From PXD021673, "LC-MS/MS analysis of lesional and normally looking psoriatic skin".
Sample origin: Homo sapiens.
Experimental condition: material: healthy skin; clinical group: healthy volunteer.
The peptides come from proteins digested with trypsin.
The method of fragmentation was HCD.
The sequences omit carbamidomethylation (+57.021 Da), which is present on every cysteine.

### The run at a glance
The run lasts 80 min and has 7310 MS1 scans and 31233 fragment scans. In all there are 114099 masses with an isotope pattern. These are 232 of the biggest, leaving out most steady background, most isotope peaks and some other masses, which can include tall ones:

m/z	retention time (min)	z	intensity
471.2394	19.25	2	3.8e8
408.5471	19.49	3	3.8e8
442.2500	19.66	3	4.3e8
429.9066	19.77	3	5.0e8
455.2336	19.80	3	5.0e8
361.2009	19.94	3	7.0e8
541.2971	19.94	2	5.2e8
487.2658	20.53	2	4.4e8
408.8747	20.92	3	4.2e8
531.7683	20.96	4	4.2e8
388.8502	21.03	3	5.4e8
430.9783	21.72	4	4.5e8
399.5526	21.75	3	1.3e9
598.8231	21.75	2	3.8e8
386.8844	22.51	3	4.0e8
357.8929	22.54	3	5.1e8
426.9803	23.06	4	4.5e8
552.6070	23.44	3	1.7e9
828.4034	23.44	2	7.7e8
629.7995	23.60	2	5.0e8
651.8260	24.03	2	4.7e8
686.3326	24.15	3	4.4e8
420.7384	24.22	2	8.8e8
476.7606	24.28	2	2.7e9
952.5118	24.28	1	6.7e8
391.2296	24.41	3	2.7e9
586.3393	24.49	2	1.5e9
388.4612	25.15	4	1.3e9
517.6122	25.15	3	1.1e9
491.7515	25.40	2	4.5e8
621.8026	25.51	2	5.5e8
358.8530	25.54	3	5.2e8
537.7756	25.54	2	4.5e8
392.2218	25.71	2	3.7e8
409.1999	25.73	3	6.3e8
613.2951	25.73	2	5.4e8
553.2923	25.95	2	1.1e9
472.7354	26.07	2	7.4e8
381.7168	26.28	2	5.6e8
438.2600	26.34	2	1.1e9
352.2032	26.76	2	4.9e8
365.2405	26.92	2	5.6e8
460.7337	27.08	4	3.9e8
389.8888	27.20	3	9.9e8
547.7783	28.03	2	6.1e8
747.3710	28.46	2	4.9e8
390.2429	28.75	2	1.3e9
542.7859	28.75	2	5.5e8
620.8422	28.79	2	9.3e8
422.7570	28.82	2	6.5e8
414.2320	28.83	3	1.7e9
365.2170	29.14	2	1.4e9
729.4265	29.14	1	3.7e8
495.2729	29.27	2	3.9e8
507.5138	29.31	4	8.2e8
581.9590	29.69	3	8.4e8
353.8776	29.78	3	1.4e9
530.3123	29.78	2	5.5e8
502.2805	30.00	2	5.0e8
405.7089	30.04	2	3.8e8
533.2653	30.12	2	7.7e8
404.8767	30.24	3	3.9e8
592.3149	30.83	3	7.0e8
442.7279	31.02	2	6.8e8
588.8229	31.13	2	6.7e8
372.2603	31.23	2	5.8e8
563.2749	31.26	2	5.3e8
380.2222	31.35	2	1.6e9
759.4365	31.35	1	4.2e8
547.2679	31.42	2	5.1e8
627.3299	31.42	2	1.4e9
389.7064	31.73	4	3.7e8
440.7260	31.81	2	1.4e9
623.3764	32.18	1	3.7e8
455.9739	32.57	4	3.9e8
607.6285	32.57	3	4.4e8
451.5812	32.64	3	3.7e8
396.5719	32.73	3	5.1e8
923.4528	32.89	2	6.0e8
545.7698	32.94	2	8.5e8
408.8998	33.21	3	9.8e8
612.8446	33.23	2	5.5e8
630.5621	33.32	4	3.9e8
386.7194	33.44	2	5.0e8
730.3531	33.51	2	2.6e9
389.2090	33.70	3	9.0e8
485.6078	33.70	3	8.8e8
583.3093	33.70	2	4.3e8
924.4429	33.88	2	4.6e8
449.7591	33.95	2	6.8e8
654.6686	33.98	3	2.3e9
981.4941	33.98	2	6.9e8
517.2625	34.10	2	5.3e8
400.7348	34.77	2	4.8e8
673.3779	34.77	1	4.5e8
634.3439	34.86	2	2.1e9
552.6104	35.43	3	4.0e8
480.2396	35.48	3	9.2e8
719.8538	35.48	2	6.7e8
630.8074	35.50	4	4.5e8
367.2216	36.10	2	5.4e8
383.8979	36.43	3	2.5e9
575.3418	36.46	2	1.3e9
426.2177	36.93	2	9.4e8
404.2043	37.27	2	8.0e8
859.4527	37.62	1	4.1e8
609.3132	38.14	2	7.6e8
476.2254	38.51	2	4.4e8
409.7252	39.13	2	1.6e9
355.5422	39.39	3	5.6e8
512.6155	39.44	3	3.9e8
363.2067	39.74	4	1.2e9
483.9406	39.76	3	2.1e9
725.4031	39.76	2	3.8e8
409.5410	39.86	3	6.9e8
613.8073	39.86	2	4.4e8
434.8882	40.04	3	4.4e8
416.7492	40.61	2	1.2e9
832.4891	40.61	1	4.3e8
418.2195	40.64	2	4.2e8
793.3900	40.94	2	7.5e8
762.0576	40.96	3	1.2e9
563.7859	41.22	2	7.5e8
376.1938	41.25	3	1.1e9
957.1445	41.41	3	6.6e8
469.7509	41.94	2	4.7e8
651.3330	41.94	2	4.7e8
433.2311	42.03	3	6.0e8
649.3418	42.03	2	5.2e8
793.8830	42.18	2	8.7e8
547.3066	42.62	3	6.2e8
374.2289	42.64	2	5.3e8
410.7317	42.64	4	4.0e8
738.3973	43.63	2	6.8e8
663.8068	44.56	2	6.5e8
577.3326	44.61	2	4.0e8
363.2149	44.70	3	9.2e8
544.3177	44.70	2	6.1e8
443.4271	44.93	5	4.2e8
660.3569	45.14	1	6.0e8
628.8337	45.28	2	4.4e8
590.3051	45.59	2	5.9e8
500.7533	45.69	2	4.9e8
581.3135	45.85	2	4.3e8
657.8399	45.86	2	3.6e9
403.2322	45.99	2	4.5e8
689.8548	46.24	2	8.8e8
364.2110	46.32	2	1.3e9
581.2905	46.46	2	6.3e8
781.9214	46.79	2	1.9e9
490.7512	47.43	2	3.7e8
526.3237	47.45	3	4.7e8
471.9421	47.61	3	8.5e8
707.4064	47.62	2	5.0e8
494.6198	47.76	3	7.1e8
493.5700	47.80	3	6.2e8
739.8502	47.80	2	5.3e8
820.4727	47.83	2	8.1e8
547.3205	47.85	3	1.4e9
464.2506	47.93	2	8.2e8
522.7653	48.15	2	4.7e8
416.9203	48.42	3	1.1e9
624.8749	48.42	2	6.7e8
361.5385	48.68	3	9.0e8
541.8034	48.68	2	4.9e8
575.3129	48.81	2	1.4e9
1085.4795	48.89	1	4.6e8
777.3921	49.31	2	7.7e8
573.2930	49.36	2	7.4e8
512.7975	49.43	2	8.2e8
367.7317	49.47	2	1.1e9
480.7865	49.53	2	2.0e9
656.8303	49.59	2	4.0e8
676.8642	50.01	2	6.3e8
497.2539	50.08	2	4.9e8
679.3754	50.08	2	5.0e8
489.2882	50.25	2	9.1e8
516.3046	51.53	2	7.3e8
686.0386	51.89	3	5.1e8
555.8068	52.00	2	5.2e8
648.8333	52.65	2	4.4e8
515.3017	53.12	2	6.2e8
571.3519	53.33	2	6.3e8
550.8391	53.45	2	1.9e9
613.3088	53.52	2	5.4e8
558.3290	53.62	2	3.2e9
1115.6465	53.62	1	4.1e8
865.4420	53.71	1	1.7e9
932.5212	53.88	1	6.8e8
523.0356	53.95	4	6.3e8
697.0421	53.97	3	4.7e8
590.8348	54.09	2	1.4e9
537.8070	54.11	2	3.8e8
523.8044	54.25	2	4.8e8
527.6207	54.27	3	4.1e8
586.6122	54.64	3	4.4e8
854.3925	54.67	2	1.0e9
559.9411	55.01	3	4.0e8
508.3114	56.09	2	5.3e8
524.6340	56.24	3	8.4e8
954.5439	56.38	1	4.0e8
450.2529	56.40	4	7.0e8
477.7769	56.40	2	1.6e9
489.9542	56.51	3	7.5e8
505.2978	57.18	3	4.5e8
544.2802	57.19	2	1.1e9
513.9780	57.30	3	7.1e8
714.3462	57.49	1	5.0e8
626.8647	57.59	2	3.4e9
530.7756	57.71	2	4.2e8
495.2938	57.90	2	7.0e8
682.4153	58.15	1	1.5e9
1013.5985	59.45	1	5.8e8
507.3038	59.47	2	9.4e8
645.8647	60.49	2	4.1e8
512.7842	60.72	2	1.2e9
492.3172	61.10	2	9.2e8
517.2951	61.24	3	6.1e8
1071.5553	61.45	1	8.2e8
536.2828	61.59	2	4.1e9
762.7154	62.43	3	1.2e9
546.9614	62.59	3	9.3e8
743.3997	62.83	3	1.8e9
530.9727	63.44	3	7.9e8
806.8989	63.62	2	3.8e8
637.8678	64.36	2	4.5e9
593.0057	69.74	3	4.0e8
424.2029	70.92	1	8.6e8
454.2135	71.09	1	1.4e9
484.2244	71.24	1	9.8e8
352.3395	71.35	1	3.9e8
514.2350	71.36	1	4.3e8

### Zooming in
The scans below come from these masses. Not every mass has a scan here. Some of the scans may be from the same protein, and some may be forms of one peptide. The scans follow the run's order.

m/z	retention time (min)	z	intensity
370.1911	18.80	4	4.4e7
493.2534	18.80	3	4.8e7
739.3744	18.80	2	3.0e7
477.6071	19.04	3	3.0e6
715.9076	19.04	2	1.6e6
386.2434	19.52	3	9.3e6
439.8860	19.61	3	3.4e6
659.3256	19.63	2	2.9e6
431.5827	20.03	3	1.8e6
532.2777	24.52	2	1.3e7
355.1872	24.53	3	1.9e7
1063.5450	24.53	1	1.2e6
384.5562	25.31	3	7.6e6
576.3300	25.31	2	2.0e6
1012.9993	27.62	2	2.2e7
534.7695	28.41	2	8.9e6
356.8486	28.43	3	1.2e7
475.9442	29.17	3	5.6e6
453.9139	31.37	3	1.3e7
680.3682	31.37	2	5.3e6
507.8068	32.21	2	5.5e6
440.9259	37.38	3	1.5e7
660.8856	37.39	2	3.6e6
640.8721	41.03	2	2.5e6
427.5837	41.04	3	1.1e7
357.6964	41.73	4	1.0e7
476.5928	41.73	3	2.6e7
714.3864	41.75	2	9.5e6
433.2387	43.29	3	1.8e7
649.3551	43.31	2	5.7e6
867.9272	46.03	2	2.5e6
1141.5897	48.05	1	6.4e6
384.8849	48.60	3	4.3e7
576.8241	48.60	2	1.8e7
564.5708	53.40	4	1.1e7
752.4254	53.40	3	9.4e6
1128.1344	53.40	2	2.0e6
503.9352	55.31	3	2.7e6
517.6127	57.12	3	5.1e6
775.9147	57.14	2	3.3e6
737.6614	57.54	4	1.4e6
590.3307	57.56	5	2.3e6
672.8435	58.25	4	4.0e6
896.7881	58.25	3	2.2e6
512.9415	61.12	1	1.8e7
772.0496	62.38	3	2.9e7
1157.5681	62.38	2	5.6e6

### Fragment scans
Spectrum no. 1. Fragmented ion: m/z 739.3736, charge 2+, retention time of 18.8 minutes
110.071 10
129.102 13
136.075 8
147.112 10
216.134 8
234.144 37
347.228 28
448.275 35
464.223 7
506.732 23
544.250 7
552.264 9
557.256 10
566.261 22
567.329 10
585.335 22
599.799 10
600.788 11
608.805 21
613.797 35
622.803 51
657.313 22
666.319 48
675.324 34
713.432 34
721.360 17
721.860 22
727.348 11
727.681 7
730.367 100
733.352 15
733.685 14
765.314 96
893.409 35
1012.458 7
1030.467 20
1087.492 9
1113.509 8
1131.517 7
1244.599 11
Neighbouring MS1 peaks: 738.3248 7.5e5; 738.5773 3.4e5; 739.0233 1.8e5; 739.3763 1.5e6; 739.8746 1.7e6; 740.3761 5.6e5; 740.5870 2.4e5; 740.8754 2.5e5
Likeliest peptide: YSGREGDKHTLSK - 99%
Assignments:
110.071	immonium H
129.102	y1-H2O
136.075	immonium Y
147.112	y1
216.134	y2-H2O
234.144	y2
347.228	y3
448.275	y4
464.223	b4
506.732	b9-H2O++
557.256	b10-H2O++
566.261	b10++
567.329	y5-H2O
585.335	y5
613.797	b11-H2O++
622.803	b11++
657.313	b12-H2O++
666.319	b12++
713.432	y6
730.367	prec-H2O++
765.314	b7
893.409	b8
1012.458	b9-H2O
1030.467	b9
1113.509	b10-H2O
1131.517	b10
1244.599	b11

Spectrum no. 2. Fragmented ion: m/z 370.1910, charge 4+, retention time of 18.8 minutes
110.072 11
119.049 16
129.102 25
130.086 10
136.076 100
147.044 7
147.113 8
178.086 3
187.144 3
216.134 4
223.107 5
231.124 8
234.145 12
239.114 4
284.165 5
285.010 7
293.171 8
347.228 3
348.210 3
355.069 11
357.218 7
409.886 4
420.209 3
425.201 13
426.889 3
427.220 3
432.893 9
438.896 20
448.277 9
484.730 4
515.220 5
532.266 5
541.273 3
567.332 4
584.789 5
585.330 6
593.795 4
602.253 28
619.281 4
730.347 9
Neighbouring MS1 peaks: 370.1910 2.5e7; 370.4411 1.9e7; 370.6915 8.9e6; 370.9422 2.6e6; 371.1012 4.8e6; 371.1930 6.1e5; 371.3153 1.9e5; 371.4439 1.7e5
The same neutral mass as scan 1, at another charge and at about the same time. Recurring here: that scan's y1, y2, y3, y4 and y5.
Likeliest peptide: YSGREGDKHTLSK - 99%
Assignments:
110.072	immonium H
129.102	y1-H2O
130.086	y1-NH3
136.076	immonium Y
147.113	y1
216.134	y2-H2O
223.107	a2
234.145	y2
239.114	int(HT)
284.165	y5-H2O++
293.171	y5++
347.228	y3
348.210	y6-H2O++
357.218	y6++
409.886	y11+++
438.896	y12+++
448.277	y4
585.330	y5

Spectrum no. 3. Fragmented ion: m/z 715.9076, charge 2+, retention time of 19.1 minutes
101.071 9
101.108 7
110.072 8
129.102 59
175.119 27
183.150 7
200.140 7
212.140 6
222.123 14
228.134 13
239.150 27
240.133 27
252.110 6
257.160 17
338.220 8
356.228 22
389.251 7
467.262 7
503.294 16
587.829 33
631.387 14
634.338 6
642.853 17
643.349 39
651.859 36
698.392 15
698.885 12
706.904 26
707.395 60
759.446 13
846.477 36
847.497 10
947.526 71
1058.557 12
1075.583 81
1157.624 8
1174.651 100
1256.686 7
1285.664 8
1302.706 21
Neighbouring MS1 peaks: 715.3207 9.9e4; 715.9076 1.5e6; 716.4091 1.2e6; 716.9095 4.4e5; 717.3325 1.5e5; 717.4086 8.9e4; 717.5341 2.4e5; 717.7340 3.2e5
Likeliest peptide: KQVQTSQKNTLR - 99%
Assignments:
101.071	immonium Q
101.108	a1
175.119	y1
200.140	int(QV-CO)
228.134	int(QV)
239.150	b2-H2O
240.133	b2-NH3
257.160	b2
338.220	b3-H2O
356.228	b3
389.251	y3
467.262	b4-NH3
503.294	y4
587.829	y10++
631.387	y5
642.853	y11-H2O++
643.349	y11-NH3++
651.859	y11++
706.904	prec-H2O++
707.395	prec-NH3++
759.446	y6
846.477	y7
947.526	y8
1058.557	y9-NH3
1075.583	y9
1157.624	y10-NH3
1174.651	y10
1256.686	b11
1302.706	y11

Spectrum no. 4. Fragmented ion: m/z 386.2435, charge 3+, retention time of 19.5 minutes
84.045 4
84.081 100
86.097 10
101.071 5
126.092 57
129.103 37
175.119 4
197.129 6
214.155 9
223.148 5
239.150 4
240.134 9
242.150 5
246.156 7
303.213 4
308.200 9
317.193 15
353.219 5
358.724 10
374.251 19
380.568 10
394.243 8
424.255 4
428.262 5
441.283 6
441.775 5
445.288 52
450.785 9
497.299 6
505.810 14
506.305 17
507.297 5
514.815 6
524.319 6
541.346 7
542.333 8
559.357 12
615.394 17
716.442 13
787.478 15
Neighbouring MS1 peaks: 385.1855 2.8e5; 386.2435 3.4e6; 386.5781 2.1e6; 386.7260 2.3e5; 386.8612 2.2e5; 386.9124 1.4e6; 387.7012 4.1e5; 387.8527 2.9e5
Likeliest peptide: IAALKNELRK selected as M+1 - 30%
Assignments:
84.045	immonium E-H2O
84.081	immonium K-NH3
86.097	immonium L/I
129.103	y1-H2O
303.213	y2
394.243	y6++
441.775	y7-H2O++
450.785	y7++
787.478	y6

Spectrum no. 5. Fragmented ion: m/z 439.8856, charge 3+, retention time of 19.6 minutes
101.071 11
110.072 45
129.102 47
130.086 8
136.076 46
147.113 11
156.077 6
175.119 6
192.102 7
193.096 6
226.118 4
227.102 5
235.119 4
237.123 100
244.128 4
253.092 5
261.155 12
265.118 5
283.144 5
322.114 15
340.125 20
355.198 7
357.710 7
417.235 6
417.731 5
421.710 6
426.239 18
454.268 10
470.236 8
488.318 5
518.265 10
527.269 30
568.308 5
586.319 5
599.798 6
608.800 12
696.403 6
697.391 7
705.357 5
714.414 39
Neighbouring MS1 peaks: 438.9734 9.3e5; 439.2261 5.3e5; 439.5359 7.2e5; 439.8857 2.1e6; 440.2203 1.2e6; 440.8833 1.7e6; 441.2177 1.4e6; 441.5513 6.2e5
Likeliest peptide: TYSDHPEKVNK - 99%
Assignments:
110.072	immonium H
129.102	y1-H2O
130.086	y1-NH3
136.076	immonium Y
147.113	y1
227.102	int(PE)
235.119	int(HP)
237.123	a2
244.128	y2-NH3
253.092	int(DH)
261.155	y2
265.118	b2
322.114	int(SDH-H2O)
340.125	int(SDH)
355.198	int(PEK)
357.710	y6++
417.235	y7-H2O++
417.731	y7-NH3++
426.239	y7++
454.268	int(PEKV)
488.318	y4
518.265	y9-H2O++
527.269	y9++
568.308	int(PEKVN)
599.798	y10-H2O++
608.800	y10++
696.403	y6-H2O
697.391	y6-NH3
714.414	y6

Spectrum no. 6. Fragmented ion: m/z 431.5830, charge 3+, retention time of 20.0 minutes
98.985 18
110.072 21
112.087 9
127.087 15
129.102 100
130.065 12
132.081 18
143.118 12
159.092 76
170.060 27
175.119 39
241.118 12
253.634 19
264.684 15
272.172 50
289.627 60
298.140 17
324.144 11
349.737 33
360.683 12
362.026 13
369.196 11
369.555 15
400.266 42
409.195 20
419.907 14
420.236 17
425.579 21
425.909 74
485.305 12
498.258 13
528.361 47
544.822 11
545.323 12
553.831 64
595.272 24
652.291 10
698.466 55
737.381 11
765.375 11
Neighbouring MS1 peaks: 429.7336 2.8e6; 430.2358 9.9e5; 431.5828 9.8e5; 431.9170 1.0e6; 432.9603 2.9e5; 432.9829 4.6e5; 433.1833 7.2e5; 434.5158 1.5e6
Likeliest peptide: WHRN(+0.98)GIKKPR - 95%
Assignments:
110.072	immonium H
112.087	immonium R-NH3
159.092	immonium W
175.119	y1
264.684	y4++
272.172	y2
289.627	b4-NH3++
298.140	b4++
324.144	b2
349.737	y6++
369.555	y9+++
400.266	y3
409.195	int(HRN(+0.98))
425.579	prec-H2O+++
425.909	prec-NH3+++
485.305	y8++
528.361	y4
545.323	y9-NH3++
553.831	y9++
595.272	b4
652.291	b5
698.466	y6
737.381	a6
765.375	b6

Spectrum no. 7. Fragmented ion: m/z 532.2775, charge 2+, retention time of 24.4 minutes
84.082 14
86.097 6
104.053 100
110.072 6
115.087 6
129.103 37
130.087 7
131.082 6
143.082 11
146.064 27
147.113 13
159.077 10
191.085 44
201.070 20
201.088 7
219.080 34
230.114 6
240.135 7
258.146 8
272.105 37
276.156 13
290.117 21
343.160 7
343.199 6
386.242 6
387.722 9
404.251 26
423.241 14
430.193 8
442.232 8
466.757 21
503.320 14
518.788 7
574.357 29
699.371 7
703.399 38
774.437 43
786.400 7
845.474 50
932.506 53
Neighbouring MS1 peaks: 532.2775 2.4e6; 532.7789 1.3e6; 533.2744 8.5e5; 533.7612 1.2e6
Likeliest peptide: MSAAEAVKEK - 99%
Assignments:
84.082	immonium K-NH3
104.053	immonium M
115.087	int(AA-CO)
129.103	y1-H2O
130.087	y1-NH3
131.082	int(SA-CO)
143.082	int(AA)
147.113	y1
159.077	int(SA)
191.085	a2
201.070	b2-H2O
201.088	int(AE)
219.080	b2
230.114	int(SAA)
258.146	y2-H2O
272.105	b3-H2O
276.156	y2
290.117	b3
343.160	int(AAEA)
343.199	y6-H2O++
386.242	y3-H2O
387.722	y7++
404.251	y3
423.241	y8++
466.757	y9++
503.320	y4
574.357	y5
703.399	y6
774.437	y7
845.474	y8
932.506	y9

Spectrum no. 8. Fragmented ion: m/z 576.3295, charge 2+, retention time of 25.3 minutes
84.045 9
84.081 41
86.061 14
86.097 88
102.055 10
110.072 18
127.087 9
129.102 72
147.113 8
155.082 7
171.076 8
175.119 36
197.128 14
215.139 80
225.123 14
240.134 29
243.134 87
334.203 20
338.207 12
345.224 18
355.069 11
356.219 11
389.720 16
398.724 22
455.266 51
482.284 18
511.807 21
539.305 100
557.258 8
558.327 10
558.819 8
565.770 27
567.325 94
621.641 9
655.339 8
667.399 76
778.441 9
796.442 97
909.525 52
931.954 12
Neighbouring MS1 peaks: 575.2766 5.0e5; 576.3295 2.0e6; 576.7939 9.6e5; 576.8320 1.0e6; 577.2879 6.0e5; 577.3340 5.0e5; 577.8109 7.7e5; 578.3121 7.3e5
Likeliest peptide: ELIEKGHGIR - 99%
Assignments:
84.045	immonium E-H2O
84.081	immonium K-NH3
86.097	immonium L/I
102.055	a1
110.072	immonium H
175.119	y1
215.139	a2
225.123	b2-H2O
243.134	b2
334.203	y6++
338.207	b3-H2O
345.224	y3
356.219	b3
389.720	y7-H2O++
398.724	y7++
455.266	y8++
482.284	y4
511.807	y9++
539.305	y5
567.325	prec-H2O++
667.399	y6
796.442	y7
909.525	y8

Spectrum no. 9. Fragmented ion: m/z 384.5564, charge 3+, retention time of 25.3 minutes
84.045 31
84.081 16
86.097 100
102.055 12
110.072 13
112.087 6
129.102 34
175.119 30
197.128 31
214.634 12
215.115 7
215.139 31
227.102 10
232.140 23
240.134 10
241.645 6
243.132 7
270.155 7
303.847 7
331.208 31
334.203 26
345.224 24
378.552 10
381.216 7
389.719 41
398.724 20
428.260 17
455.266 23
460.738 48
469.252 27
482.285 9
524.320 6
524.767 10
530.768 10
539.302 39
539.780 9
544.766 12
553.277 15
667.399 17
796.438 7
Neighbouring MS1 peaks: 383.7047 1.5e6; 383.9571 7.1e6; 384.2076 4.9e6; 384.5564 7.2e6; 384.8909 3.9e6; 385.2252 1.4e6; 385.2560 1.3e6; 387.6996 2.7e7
The same neutral mass as scan 8, in a different charge state and at about the same time. The peaks in common include scan 8's y3, y4, y5, y6, y6++, y7, y7++ and y8++.
Likeliest peptide: ELIEKGHGIR - 98%
Assignments:
84.045	immonium E-H2O
84.081	immonium K-NH3
86.097	immonium L/I
102.055	a1
110.072	immonium H
112.087	immonium R-NH3
175.119	y1
215.139	a2
241.645	y4++
243.132	b2
270.155	y5++
303.847	y8+++
334.203	y6++
345.224	y3
378.552	prec-H2O+++
389.719	y7-H2O++
398.724	y7++
455.266	y8++
482.285	y4
539.302	y5
667.399	y6
796.438	y7

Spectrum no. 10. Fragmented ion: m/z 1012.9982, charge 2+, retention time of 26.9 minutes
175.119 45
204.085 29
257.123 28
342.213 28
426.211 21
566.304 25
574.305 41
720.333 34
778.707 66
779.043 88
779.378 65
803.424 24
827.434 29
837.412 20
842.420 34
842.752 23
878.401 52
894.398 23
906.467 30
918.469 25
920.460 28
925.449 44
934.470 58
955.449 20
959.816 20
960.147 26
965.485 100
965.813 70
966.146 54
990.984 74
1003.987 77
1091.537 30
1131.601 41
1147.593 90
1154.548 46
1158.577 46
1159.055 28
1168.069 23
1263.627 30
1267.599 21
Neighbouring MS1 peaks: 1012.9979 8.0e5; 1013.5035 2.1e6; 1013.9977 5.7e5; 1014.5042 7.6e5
Likeliest peptide: unidentified

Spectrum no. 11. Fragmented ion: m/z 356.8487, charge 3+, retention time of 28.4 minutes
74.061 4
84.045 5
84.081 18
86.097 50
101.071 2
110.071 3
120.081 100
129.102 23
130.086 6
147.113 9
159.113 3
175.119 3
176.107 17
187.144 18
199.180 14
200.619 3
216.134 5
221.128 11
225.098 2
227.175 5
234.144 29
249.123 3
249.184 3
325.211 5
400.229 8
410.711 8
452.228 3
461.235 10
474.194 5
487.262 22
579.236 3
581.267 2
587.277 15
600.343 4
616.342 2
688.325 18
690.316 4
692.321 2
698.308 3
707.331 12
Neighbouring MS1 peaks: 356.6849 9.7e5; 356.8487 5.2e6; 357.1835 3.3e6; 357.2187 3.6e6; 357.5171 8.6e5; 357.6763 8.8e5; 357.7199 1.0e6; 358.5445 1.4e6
Likeliest peptide: FTISRDDSK - 98%
Assignments:
74.061	y1++
84.081	immonium K-NH3
86.097	immonium L/I
120.081	immonium F
129.102	y1-H2O
130.086	y1-NH3
147.113	y1
216.134	y2-H2O
221.128	a2
234.144	y2
249.123	b2
410.711	y7++
452.228	y8-H2O++
461.235	y8++
474.194	int(SRDD)
707.331	y6

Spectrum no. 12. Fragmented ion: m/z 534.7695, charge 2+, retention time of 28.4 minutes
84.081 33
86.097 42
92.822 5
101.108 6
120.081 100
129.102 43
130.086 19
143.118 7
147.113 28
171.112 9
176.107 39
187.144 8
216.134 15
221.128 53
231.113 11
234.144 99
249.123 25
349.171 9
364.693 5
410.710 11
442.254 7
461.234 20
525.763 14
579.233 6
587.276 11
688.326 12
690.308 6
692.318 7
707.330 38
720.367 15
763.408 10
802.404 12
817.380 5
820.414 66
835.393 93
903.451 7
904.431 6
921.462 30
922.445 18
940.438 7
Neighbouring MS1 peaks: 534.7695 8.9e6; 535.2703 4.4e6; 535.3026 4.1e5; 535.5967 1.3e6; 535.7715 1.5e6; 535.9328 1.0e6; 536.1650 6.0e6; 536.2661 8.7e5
The same neutral mass as scan 11, in a different charge state and at about the same time. Shared peaks include scan 11's b2, y1, y2, y6, y7++ and y8++.
Likeliest peptide: FTISRDDSK - 98%
Assignments:
84.081	immonium K-NH3
86.097	immonium L/I
101.108	immonium K
120.081	immonium F
129.102	y1-H2O
130.086	y1-NH3
147.113	y1
216.134	y2-H2O
221.128	a2
231.113	b2-H2O
234.144	y2
249.123	b2
349.171	y3
410.710	y7++
461.234	y8++
525.763	prec-H2O++
690.308	y6-NH3
707.330	y6
720.367	b6
802.404	y7-H2O
817.380	b7-H2O
820.414	y7
835.393	b7
903.451	y8-H2O
921.462	y8

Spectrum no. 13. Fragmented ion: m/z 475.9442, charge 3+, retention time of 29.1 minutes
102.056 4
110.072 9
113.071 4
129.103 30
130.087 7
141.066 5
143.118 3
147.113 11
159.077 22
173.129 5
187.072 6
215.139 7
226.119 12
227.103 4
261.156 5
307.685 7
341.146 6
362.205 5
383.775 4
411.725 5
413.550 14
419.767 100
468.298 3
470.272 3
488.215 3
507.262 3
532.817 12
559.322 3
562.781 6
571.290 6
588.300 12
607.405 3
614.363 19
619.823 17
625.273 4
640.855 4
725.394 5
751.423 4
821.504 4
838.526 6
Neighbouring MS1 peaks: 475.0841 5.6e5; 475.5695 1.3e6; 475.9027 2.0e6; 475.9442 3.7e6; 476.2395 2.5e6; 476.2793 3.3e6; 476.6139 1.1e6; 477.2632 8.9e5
Likeliest peptide: RRVVIVDPETNK - 90%
Assignments:
102.056	immonium E
129.103	y1-H2O
130.087	y1-NH3
147.113	y1
227.103	int(PE)
261.156	y2
362.205	y3
419.767	b7++
468.298	b8++
470.272	prec-NH3+++
532.817	b9++
588.300	y5
607.405	b5-NH3
821.504	b7-NH3
838.526	b7

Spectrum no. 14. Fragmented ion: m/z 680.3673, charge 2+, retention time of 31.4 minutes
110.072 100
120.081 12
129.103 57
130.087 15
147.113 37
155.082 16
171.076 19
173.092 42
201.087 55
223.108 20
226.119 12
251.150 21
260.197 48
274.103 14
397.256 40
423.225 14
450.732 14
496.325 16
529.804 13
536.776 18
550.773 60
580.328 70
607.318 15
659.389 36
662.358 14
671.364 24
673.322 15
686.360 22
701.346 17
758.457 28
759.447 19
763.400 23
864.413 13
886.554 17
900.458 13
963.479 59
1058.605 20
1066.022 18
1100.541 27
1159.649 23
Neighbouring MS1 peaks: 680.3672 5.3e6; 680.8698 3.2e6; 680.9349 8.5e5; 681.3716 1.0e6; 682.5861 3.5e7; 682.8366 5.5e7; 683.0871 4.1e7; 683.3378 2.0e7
Likeliest peptide: AETGDKVYVHLK - 99%
Assignments:
110.072	immonium H
129.103	y1-H2O
130.087	y1-NH3
147.113	y1
173.092	a2
201.087	b2
251.150	int(HL)
260.197	y2
274.103	int(TGD)
397.256	y3
496.325	y4
529.804	y9++
550.773	b10++
580.328	y10++
607.318	b11++
659.389	y5
671.364	prec-H2O++
701.346	b7
758.457	y6
864.413	b8
886.554	y7
963.479	b9
1058.605	y9
1100.541	b10
1159.649	y10

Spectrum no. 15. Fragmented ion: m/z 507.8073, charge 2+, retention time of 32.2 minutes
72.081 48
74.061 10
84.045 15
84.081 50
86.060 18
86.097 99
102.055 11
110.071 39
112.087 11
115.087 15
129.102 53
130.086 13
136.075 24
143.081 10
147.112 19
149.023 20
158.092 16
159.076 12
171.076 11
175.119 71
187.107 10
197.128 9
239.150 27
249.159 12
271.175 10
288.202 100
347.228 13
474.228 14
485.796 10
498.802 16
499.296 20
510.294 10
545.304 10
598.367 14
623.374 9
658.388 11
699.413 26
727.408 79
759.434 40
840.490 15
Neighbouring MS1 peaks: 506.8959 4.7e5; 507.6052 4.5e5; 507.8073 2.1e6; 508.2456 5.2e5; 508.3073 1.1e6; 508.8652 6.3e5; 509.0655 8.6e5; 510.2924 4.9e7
Likeliest peptide: LSRLQELR - 99%
Assignments:
84.045	immonium E-H2O
86.097	immonium L/I
102.055	immonium E
112.087	immonium R-NH3
158.092	y1-NH3
175.119	y1
271.175	y2-NH3
288.202	y2
498.802	prec-H2O++
499.296	prec-NH3++
545.304	y4
598.367	b5
658.388	y5
699.413	a6
727.408	b6
840.490	b7

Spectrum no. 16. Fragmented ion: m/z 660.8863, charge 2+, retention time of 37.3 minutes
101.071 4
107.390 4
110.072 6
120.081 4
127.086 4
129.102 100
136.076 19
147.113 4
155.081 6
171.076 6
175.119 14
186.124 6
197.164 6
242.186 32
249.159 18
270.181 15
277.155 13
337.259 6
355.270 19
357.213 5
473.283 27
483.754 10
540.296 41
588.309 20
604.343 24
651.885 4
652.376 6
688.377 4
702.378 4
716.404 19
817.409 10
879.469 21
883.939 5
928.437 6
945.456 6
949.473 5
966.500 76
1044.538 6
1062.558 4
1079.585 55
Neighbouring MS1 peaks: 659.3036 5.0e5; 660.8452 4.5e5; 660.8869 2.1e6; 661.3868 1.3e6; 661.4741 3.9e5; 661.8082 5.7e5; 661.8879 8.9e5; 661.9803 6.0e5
Likeliest peptide: LKISYKDAINR - 99%
Assignments:
136.076	immonium Y
175.119	y1
242.186	b2
337.259	b3-H2O
355.270	b3
473.283	y4
483.754	y8++
540.296	y9++
588.309	y5
604.343	y10++
651.885	prec-H2O++
652.376	prec-NH3++
716.404	y6
879.469	y7
949.473	y8-NH3
966.500	y8
1062.558	y9-NH3
1079.585	y9

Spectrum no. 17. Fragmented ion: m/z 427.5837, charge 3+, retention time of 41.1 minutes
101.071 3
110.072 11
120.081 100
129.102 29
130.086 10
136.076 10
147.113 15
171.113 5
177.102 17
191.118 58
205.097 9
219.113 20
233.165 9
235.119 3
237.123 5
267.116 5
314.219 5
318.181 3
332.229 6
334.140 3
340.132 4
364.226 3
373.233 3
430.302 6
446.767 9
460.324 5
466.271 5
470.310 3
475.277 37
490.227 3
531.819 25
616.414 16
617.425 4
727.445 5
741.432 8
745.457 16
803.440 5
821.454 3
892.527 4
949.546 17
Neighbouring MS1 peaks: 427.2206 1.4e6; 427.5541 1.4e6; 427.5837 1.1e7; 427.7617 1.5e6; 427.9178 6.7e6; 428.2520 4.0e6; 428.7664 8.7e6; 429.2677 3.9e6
Likeliest peptide: AFIGFEGVKGKK - 99%
Assignments:
120.081	immonium F
129.102	y1-H2O
130.086	y1-NH3
147.113	y1
171.113	int(IG)
177.102	int(GF-CO)
191.118	a2
205.097	int(GF)
219.113	b2
314.219	y3-H2O
318.181	int(FIG)
332.229	y3
334.140	int(GFE)
364.226	y7-H2O++
373.233	y7++
446.767	y8++
460.324	y4
466.271	y9-H2O++
475.277	y9++
531.819	y10++
616.414	y6
727.445	y7-H2O
745.457	y7
892.527	y8
949.546	y9

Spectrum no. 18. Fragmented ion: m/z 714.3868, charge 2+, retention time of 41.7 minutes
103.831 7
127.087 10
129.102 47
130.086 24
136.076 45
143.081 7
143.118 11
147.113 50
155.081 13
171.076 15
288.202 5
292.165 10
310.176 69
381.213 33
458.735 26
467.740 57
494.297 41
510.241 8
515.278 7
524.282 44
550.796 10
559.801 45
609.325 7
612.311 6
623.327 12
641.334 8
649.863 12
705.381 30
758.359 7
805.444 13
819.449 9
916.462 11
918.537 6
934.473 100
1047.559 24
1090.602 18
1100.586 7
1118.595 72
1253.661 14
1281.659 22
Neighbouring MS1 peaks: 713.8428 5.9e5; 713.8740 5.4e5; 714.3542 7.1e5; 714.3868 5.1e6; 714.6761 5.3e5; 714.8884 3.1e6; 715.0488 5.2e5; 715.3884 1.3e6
Likeliest peptide: ESHRLPVDIAYK - 99%
Assignments:
129.102	y1-H2O
130.086	y1-NH3
136.076	immonium Y
147.113	y1
292.165	y2-H2O
310.176	y2
381.213	y3
458.735	b8-H2O++
467.740	b8++
494.297	y4
510.241	b4
515.278	b9-H2O++
524.282	b9++
550.796	b10-H2O++
559.801	b10++
609.325	y5
623.327	b5
641.334	b11++
649.863	y11++
705.381	prec-H2O++
805.444	y7
819.449	b7
916.462	b8-H2O
918.537	y8
934.473	b8
1047.559	b9
1090.602	a10
1100.586	b10-H2O
1118.595	b10
1253.661	a11
1281.659	b11

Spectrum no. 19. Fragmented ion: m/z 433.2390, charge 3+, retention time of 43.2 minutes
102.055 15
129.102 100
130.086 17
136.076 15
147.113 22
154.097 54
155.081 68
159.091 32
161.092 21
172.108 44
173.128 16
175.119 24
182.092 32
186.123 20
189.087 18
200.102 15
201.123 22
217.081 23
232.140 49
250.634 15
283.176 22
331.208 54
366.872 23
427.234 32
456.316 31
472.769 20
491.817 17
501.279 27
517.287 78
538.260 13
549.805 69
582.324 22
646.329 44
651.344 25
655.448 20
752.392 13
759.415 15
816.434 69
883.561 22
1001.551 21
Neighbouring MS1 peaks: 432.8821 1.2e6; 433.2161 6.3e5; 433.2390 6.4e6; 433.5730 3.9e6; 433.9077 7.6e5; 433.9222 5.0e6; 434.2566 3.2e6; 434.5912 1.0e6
Likeliest peptide: QAPGKGLEWVGR - 99%
Assignments:
102.055	immonium E
155.081	int(PG)
159.091	immonium W
172.108	a2
175.119	y1
182.092	b2-H2O
186.123	int(GK)
200.102	b2
232.140	y2
250.634	y4-NH3++
283.176	int(PGK)
331.208	y3
366.872	y10+++
427.234	prec-H2O+++
472.769	y8++
501.279	y9++
517.287	y4
549.805	y10++
582.324	int(PGKGLE)
646.329	y5
759.415	y6
816.434	y7
1001.551	y9

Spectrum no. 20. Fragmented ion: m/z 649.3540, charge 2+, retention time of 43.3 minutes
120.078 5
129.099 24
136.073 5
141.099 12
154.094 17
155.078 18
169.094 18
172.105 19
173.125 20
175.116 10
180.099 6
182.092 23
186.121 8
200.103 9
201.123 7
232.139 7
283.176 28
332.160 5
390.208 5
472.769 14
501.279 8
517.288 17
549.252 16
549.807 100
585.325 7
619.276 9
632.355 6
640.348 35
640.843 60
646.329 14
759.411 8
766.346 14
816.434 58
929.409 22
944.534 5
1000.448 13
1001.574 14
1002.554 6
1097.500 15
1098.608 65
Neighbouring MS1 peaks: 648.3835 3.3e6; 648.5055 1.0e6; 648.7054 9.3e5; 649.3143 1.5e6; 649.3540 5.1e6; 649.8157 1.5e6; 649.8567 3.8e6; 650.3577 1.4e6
The same neutral mass as scan 19, in a different charge state and at about the same time. The peaks in common include that scan's y2, y4, y5, y6, y7, y8++, y9++ and y10++.
Likeliest peptide: QAPGKGLEWVGR - 99%
Assignments:
172.105	a2
175.116	y1
182.092	b2-H2O
200.103	b2
232.139	y2
283.176	int(PGK)
472.769	y8++
501.279	y9++
517.288	y4
549.807	y10++
585.325	y11++
640.348	prec-H2O++
640.843	prec-NH3++
646.329	y5
759.411	y6
816.434	y7
944.534	y8
1098.608	y10

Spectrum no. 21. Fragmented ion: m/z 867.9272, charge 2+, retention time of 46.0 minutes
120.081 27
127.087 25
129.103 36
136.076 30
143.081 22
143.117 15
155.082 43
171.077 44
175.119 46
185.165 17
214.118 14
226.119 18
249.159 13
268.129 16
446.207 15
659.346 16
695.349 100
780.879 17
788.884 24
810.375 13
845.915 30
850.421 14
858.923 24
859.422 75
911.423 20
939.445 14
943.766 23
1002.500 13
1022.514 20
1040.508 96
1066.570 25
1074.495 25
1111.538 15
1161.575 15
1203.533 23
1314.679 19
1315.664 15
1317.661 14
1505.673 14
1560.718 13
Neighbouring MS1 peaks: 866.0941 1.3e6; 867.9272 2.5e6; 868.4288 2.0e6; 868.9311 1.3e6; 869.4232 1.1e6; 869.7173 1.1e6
Likeliest peptide: LVYREYTDASFTNR - 99%
Assignments:
120.081	immonium F
136.076	immonium Y
175.119	y1
185.165	a2
695.349	y6
780.879	b13++
810.375	y7
858.923	prec-H2O++
859.422	prec-NH3++
911.423	y8
1040.508	b8
1074.495	y9
1111.538	b9
1203.533	y10
1505.673	y12-NH3

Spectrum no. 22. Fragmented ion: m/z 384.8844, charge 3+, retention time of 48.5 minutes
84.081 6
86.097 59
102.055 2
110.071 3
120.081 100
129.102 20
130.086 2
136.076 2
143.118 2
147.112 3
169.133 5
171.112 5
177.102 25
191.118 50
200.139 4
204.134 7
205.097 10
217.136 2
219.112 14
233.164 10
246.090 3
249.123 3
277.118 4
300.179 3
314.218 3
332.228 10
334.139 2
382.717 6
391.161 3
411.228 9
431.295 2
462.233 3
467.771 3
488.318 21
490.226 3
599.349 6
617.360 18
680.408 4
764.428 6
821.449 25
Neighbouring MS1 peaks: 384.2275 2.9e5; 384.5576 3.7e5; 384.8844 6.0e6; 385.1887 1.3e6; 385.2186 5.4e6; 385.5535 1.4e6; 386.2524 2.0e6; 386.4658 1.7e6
Against scan 17, the neutral mass is about 128.10 Da lighter. Recurring here: that scan's b2 and y1. Moved by the same mass: that scan's y3 to 204.134 (y2 here), y4 to 332.228 (y3 here), y6 to 488.318 (y5 here), y7 to 617.360 (y6 here), y8 to 764.428 (y7 here).
Likeliest peptide: AFIGFEGVKGK - 99%
Assignments:
84.081	immonium K-NH3
86.097	immonium L/I
102.055	immonium E
120.081	immonium F
129.102	y1-H2O
130.086	y1-NH3
143.118	int(IG-CO)
147.112	y1
171.112	int(IG)
177.102	int(GF-CO)
191.118	a2
204.134	y2
205.097	int(GF)
219.112	b2
249.123	int(FE-CO)
277.118	int(FE)
300.179	y6-H2O++
314.218	y3-H2O
332.228	y3
334.139	int(GFE)
382.717	y7++
391.161	int(GFEG)
411.228	y8++
431.295	y4
467.771	y9++
488.318	y5
599.349	y6-H2O
617.360	y6
764.428	y7
821.449	y8

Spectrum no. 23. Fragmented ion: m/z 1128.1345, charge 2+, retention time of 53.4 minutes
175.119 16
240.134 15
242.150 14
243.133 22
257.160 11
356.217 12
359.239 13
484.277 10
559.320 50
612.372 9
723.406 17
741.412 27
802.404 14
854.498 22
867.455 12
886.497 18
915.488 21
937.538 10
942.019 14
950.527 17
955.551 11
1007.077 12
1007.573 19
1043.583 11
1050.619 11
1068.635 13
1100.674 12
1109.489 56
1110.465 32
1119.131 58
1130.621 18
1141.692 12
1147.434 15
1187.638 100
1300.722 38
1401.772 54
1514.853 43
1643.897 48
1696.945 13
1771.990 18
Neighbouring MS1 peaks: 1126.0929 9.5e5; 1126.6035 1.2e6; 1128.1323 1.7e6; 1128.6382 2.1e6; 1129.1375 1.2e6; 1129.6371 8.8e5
Likeliest peptide: ELIQKELTIGSKLQDAEIAR - 99%
Assignments:
175.119	y1
242.150	int(IQ)
243.133	b2
257.160	int(QK)
356.217	b3
359.239	y3
484.277	b4
559.320	y5
612.372	b5
723.406	b6-H2O
741.412	b6
802.404	y7
854.498	b7
886.497	y16++
915.488	y8
937.538	b8-H2O
942.019	y17-NH3++
950.527	y17++
955.551	b8
1007.077	y18++
1007.573	y18++ iso1
1043.583	y9
1050.619	b9-H2O
1068.635	b9
1119.131	prec-H2O++
1130.621	y10
1187.638	y11
1300.722	y12
1401.772	y13
1514.853	y14
1643.897	y15
1696.945	b15
1771.990	y16

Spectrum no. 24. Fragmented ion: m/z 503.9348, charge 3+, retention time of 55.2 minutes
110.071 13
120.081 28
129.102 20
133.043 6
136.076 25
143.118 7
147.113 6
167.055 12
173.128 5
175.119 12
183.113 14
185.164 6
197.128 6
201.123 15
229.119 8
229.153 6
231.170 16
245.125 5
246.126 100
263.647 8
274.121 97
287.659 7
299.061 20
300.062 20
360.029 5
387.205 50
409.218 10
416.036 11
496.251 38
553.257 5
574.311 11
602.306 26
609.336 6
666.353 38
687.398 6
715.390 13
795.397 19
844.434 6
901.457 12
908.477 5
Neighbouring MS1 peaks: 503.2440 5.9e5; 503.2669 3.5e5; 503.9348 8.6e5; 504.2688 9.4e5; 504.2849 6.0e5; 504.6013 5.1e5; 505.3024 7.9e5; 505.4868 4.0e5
Likeliest peptide: MRQSVLEGLSFSR - 99%
Assignments:
120.081	immonium F
175.119	y1
245.125	y2-NH3
409.218	y3
496.251	y4
574.311	a5
602.306	b5
609.336	y5
666.353	y6
687.398	a6
715.390	b6
795.397	y7
844.434	b7
901.457	b8
908.477	y8

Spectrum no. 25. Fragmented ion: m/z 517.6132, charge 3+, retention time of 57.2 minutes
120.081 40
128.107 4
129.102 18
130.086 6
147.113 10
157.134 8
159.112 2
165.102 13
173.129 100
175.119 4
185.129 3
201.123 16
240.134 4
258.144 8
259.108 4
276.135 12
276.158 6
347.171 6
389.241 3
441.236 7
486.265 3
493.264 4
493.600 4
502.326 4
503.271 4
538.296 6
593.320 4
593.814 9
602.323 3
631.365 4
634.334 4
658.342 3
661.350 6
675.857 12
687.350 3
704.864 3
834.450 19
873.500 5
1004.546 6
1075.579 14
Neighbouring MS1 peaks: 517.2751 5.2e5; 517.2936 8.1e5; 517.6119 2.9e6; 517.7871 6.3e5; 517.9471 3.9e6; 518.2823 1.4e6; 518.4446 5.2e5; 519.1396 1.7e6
Likeliest peptide: SLFQAMNKELIEK - 99%
Assignments:
120.081	immonium F
129.102	y1-H2O
130.086	y1-NH3
147.113	y1
173.129	a2
201.123	b2
258.144	y2-H2O
276.135	int(FQ)
276.158	y2
347.171	int(FQA)
389.241	y3
502.326	y4
538.296	y9++
593.320	y10-H2O++
593.814	y10-NH3++
602.323	y10++
631.365	y5
675.857	y11++
873.500	y7
1004.546	y8
1075.579	y9

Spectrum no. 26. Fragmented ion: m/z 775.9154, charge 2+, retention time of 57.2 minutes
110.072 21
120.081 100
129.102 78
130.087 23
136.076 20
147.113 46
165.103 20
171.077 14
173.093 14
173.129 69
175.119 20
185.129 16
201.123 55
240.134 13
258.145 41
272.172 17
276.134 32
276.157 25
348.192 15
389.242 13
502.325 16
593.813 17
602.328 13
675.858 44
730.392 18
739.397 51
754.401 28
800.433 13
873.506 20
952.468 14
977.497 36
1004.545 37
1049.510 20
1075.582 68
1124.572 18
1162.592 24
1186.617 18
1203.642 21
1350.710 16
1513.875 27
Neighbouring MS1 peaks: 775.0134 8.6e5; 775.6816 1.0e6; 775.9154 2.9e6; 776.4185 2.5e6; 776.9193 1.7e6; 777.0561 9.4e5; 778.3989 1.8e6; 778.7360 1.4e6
Same neutral mass as scan 25, at another charge and at about the same time. Shared peaks include that scan's y2, y3, y4, y7, y8, y9, y10++ and y11++.
Likeliest peptide: SLFQAMNKELIEK - 99%
Assignments:
120.081	immonium F
129.102	y1-H2O
130.087	y1-NH3
147.113	y1
173.129	a2
201.123	b2
258.145	y2-H2O
276.134	int(FQ)
276.157	y2
348.192	b3
389.242	y3
502.325	y4
593.813	y10-NH3++
602.328	y10++
675.858	y11++
873.506	y7
1004.545	y8
1049.510	b9
1075.582	y9
1162.592	b10
1186.617	y10-NH3
1203.642	y10
1350.710	y11

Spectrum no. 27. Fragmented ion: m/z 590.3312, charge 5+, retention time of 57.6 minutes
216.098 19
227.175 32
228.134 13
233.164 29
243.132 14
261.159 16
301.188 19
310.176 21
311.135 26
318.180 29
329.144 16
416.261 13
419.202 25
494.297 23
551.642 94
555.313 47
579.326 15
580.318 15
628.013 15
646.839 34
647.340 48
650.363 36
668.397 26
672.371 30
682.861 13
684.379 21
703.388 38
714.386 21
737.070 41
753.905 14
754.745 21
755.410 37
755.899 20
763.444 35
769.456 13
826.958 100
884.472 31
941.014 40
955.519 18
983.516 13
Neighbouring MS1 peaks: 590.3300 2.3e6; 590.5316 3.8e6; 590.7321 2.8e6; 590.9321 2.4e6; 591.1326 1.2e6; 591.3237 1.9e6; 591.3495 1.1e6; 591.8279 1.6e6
Likeliest peptide: LLEAQIATGGIIDPKESHRLPVDIAYK - 90%
Assignments:
216.098	int(TGG)
227.175	b2
228.134	int(GGI)
243.132	int(LE)
310.176	y2
311.135	int(EAQ-H2O)
329.144	int(EAQ)
494.297	y4
551.642	y14+++
555.313	b5
668.397	b6
684.379	y18+++
703.388	y19+++
714.386	y12++
737.070	y20+++
826.958	y14++
884.472	y15++
941.014	y16++

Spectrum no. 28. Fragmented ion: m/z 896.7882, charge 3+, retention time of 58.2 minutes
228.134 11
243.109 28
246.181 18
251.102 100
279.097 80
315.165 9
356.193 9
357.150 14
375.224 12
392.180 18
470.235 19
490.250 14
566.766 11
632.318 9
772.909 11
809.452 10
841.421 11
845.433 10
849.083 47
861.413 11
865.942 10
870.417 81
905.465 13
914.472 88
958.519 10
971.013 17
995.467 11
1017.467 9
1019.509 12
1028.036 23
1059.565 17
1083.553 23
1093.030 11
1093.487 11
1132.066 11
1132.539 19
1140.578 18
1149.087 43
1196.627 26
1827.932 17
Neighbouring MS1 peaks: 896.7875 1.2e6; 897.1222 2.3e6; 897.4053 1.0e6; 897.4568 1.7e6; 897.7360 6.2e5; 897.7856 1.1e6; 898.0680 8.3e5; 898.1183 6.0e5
Likeliest peptide: DYINQNLPWGYKHTLNQIDEVK - 99%
Assignments:
228.134	int(IN)
243.109	int(NQ)
246.181	y2
251.102	a2
279.097	b2
356.193	int(INQ)
357.150	int(NQN)
375.224	y3
392.180	b3
470.235	int(INQN)
490.250	y4
632.318	int(PWGYK)
772.909	y13++
845.433	y7
861.413	b7
865.942	y14++
905.465	y15-H2O++
914.472	y15++
958.519	y8
971.013	y16++
1028.036	y17++
1059.565	y9
1083.553	y18-NH3++
1140.578	y19-NH3++
1149.087	y19++
1196.627	y10
1827.932	y15

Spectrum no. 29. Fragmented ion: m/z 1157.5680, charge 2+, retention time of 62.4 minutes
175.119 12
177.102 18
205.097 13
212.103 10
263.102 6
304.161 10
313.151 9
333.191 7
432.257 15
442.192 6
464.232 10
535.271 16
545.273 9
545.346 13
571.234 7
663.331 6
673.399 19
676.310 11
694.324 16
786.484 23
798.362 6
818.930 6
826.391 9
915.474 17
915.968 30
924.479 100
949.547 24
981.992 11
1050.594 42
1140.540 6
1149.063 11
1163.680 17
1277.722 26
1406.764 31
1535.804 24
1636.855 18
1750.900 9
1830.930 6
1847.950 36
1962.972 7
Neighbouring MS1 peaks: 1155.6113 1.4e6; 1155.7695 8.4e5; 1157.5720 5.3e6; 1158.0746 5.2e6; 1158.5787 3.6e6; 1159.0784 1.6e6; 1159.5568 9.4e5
Likeliest peptide: GFFDPNTEENLTYLQLKER - 99%
Assignments:
175.119	y1
177.102	a2
205.097	b2
212.103	int(PN)
263.102	int(FD)
304.161	y2
313.151	int(PNT)
432.257	y3
442.192	int(PNTE)
545.346	y4
571.234	int(PNTEE)
673.399	y5
786.484	y6
818.930	y13++
915.474	y15-H2O++
915.968	y15-NH3++
924.479	y15++
949.547	y7
981.992	y16++
1050.594	y8
1149.063	prec-NH3++
1163.680	y9
1277.722	y10
1406.764	y11
1535.804	y12
1636.855	y13
1750.900	y14
1830.930	y15-NH3
1847.950	y15
1962.972	y16

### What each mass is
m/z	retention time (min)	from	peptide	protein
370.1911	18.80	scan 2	YSGREGDKHTLSK	S100A6
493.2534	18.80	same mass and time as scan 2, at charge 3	YSGREGDKHTLSK	S100A6
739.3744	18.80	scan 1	YSGREGDKHTLSK	S100A6
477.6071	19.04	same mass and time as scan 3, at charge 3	KQVQTSQKNTLR	DSP
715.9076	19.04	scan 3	KQVQTSQKNTLR	DSP
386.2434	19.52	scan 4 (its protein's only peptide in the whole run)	IAALKNELRK selected as M+1 (only a guess)	NIN, if the peptide is right (rests on one peptide)
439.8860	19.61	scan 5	TYSDHPEKVNK	CP
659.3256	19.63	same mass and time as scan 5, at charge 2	TYSDHPEKVNK	CP
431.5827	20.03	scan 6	WHRN(+0.98)GIKKPR	RPL29
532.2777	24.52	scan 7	MSAAEAVKEK	DSP
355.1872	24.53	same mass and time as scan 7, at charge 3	MSAAEAVKEK	DSP
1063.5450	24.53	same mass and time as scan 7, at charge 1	MSAAEAVKEK	DSP
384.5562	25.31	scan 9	ELIEKGHGIR	DSP
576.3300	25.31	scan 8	ELIEKGHGIR	DSP
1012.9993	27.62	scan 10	unknown	-
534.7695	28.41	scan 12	FTISRDDSK	IGHV3-72 (or a close relative)
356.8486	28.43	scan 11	FTISRDDSK	IGHV3-72 (or a close relative)
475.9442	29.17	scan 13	RRVVIVDPETNK	DSP
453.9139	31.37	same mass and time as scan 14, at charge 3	AETGDKVYVHLK	CP
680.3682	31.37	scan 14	AETGDKVYVHLK	CP
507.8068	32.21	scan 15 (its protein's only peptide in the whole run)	LSRLQELR	SNAPC5 (rests on one peptide)
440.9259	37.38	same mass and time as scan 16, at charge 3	LKISYKDAINR	DSP
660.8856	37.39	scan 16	LKISYKDAINR	DSP
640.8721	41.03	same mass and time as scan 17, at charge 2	AFIGFEGVKGKK	DSP
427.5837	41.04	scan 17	AFIGFEGVKGKK	DSP
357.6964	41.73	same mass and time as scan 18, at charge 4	ESHRLPVDIAYK	DSP
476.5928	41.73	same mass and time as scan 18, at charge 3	ESHRLPVDIAYK	DSP
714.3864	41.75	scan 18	ESHRLPVDIAYK	DSP
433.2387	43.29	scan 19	QAPGKGLEWVGR	IGHV3-72 (or a close relative)
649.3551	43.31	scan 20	QAPGKGLEWVGR	IGHV3-72 (or a close relative)
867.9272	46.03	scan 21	LVYREYTDASFTNR	CP
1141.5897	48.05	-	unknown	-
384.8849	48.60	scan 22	AFIGFEGVKGK	DSP
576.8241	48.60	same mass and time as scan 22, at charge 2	AFIGFEGVKGK	DSP
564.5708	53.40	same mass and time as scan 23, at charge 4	ELIQKELTIGSKLQDAEIAR	S100A6
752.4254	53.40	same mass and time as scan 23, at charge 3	ELIQKELTIGSKLQDAEIAR	S100A6
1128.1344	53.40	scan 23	ELIQKELTIGSKLQDAEIAR	S100A6
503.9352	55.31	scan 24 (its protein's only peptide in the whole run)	MRQSVLEGLSFSR	FAM120A (rests on one peptide)
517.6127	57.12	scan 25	SLFQAMNKELIEK	DSP
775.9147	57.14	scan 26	SLFQAMNKELIEK	DSP
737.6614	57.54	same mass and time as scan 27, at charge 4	LLEAQIATGGIIDPKESHRLPVDIAYK	DSP
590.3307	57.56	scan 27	LLEAQIATGGIIDPKESHRLPVDIAYK	DSP
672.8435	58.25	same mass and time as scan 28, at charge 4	DYINQNLPWGYKHTLNQIDEVK	AHSG
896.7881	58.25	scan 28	DYINQNLPWGYKHTLNQIDEVK	AHSG
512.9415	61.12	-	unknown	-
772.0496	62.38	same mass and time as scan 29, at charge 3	GFFDPNTEENLTYLQLKER	DSP
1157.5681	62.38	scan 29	GFFDPNTEENLTYLQLKER	DSP

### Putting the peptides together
- Scans 1, 2 and 23: 2 peptides of Protein S100-A6 (S100A6, P06703). These scans cover residues 19-31 and 36-55 of its 90 residues.
- Scans 3, 7, 8, 9, 13, 16, 17, 18, 22, 25, 26, 27 and 29: 11 peptides of Desmoplakin (DSP, P15924). These scans cover residues 2349-2393, 2414-2432, 2451-2462, 2464-2475, 2694-2705, 2707-2716 and 2781-2791 of its 2871 residues.
- Scans 5, 14 and 21: 3 peptides of Ceruloplasmin (CP, P00450). These scans cover residues 99-110, 423-436 and 937-947 of its 1065 residues.
- Scans 11, 12, 19 and 20: 2 peptides of Immunoglobulin heavy variable 3-72 (IGHV3-72, A0A0B4J1Y9). These scans cover residues 58-69 and 89-97 of its 119 residues. Each could also come from a close relative.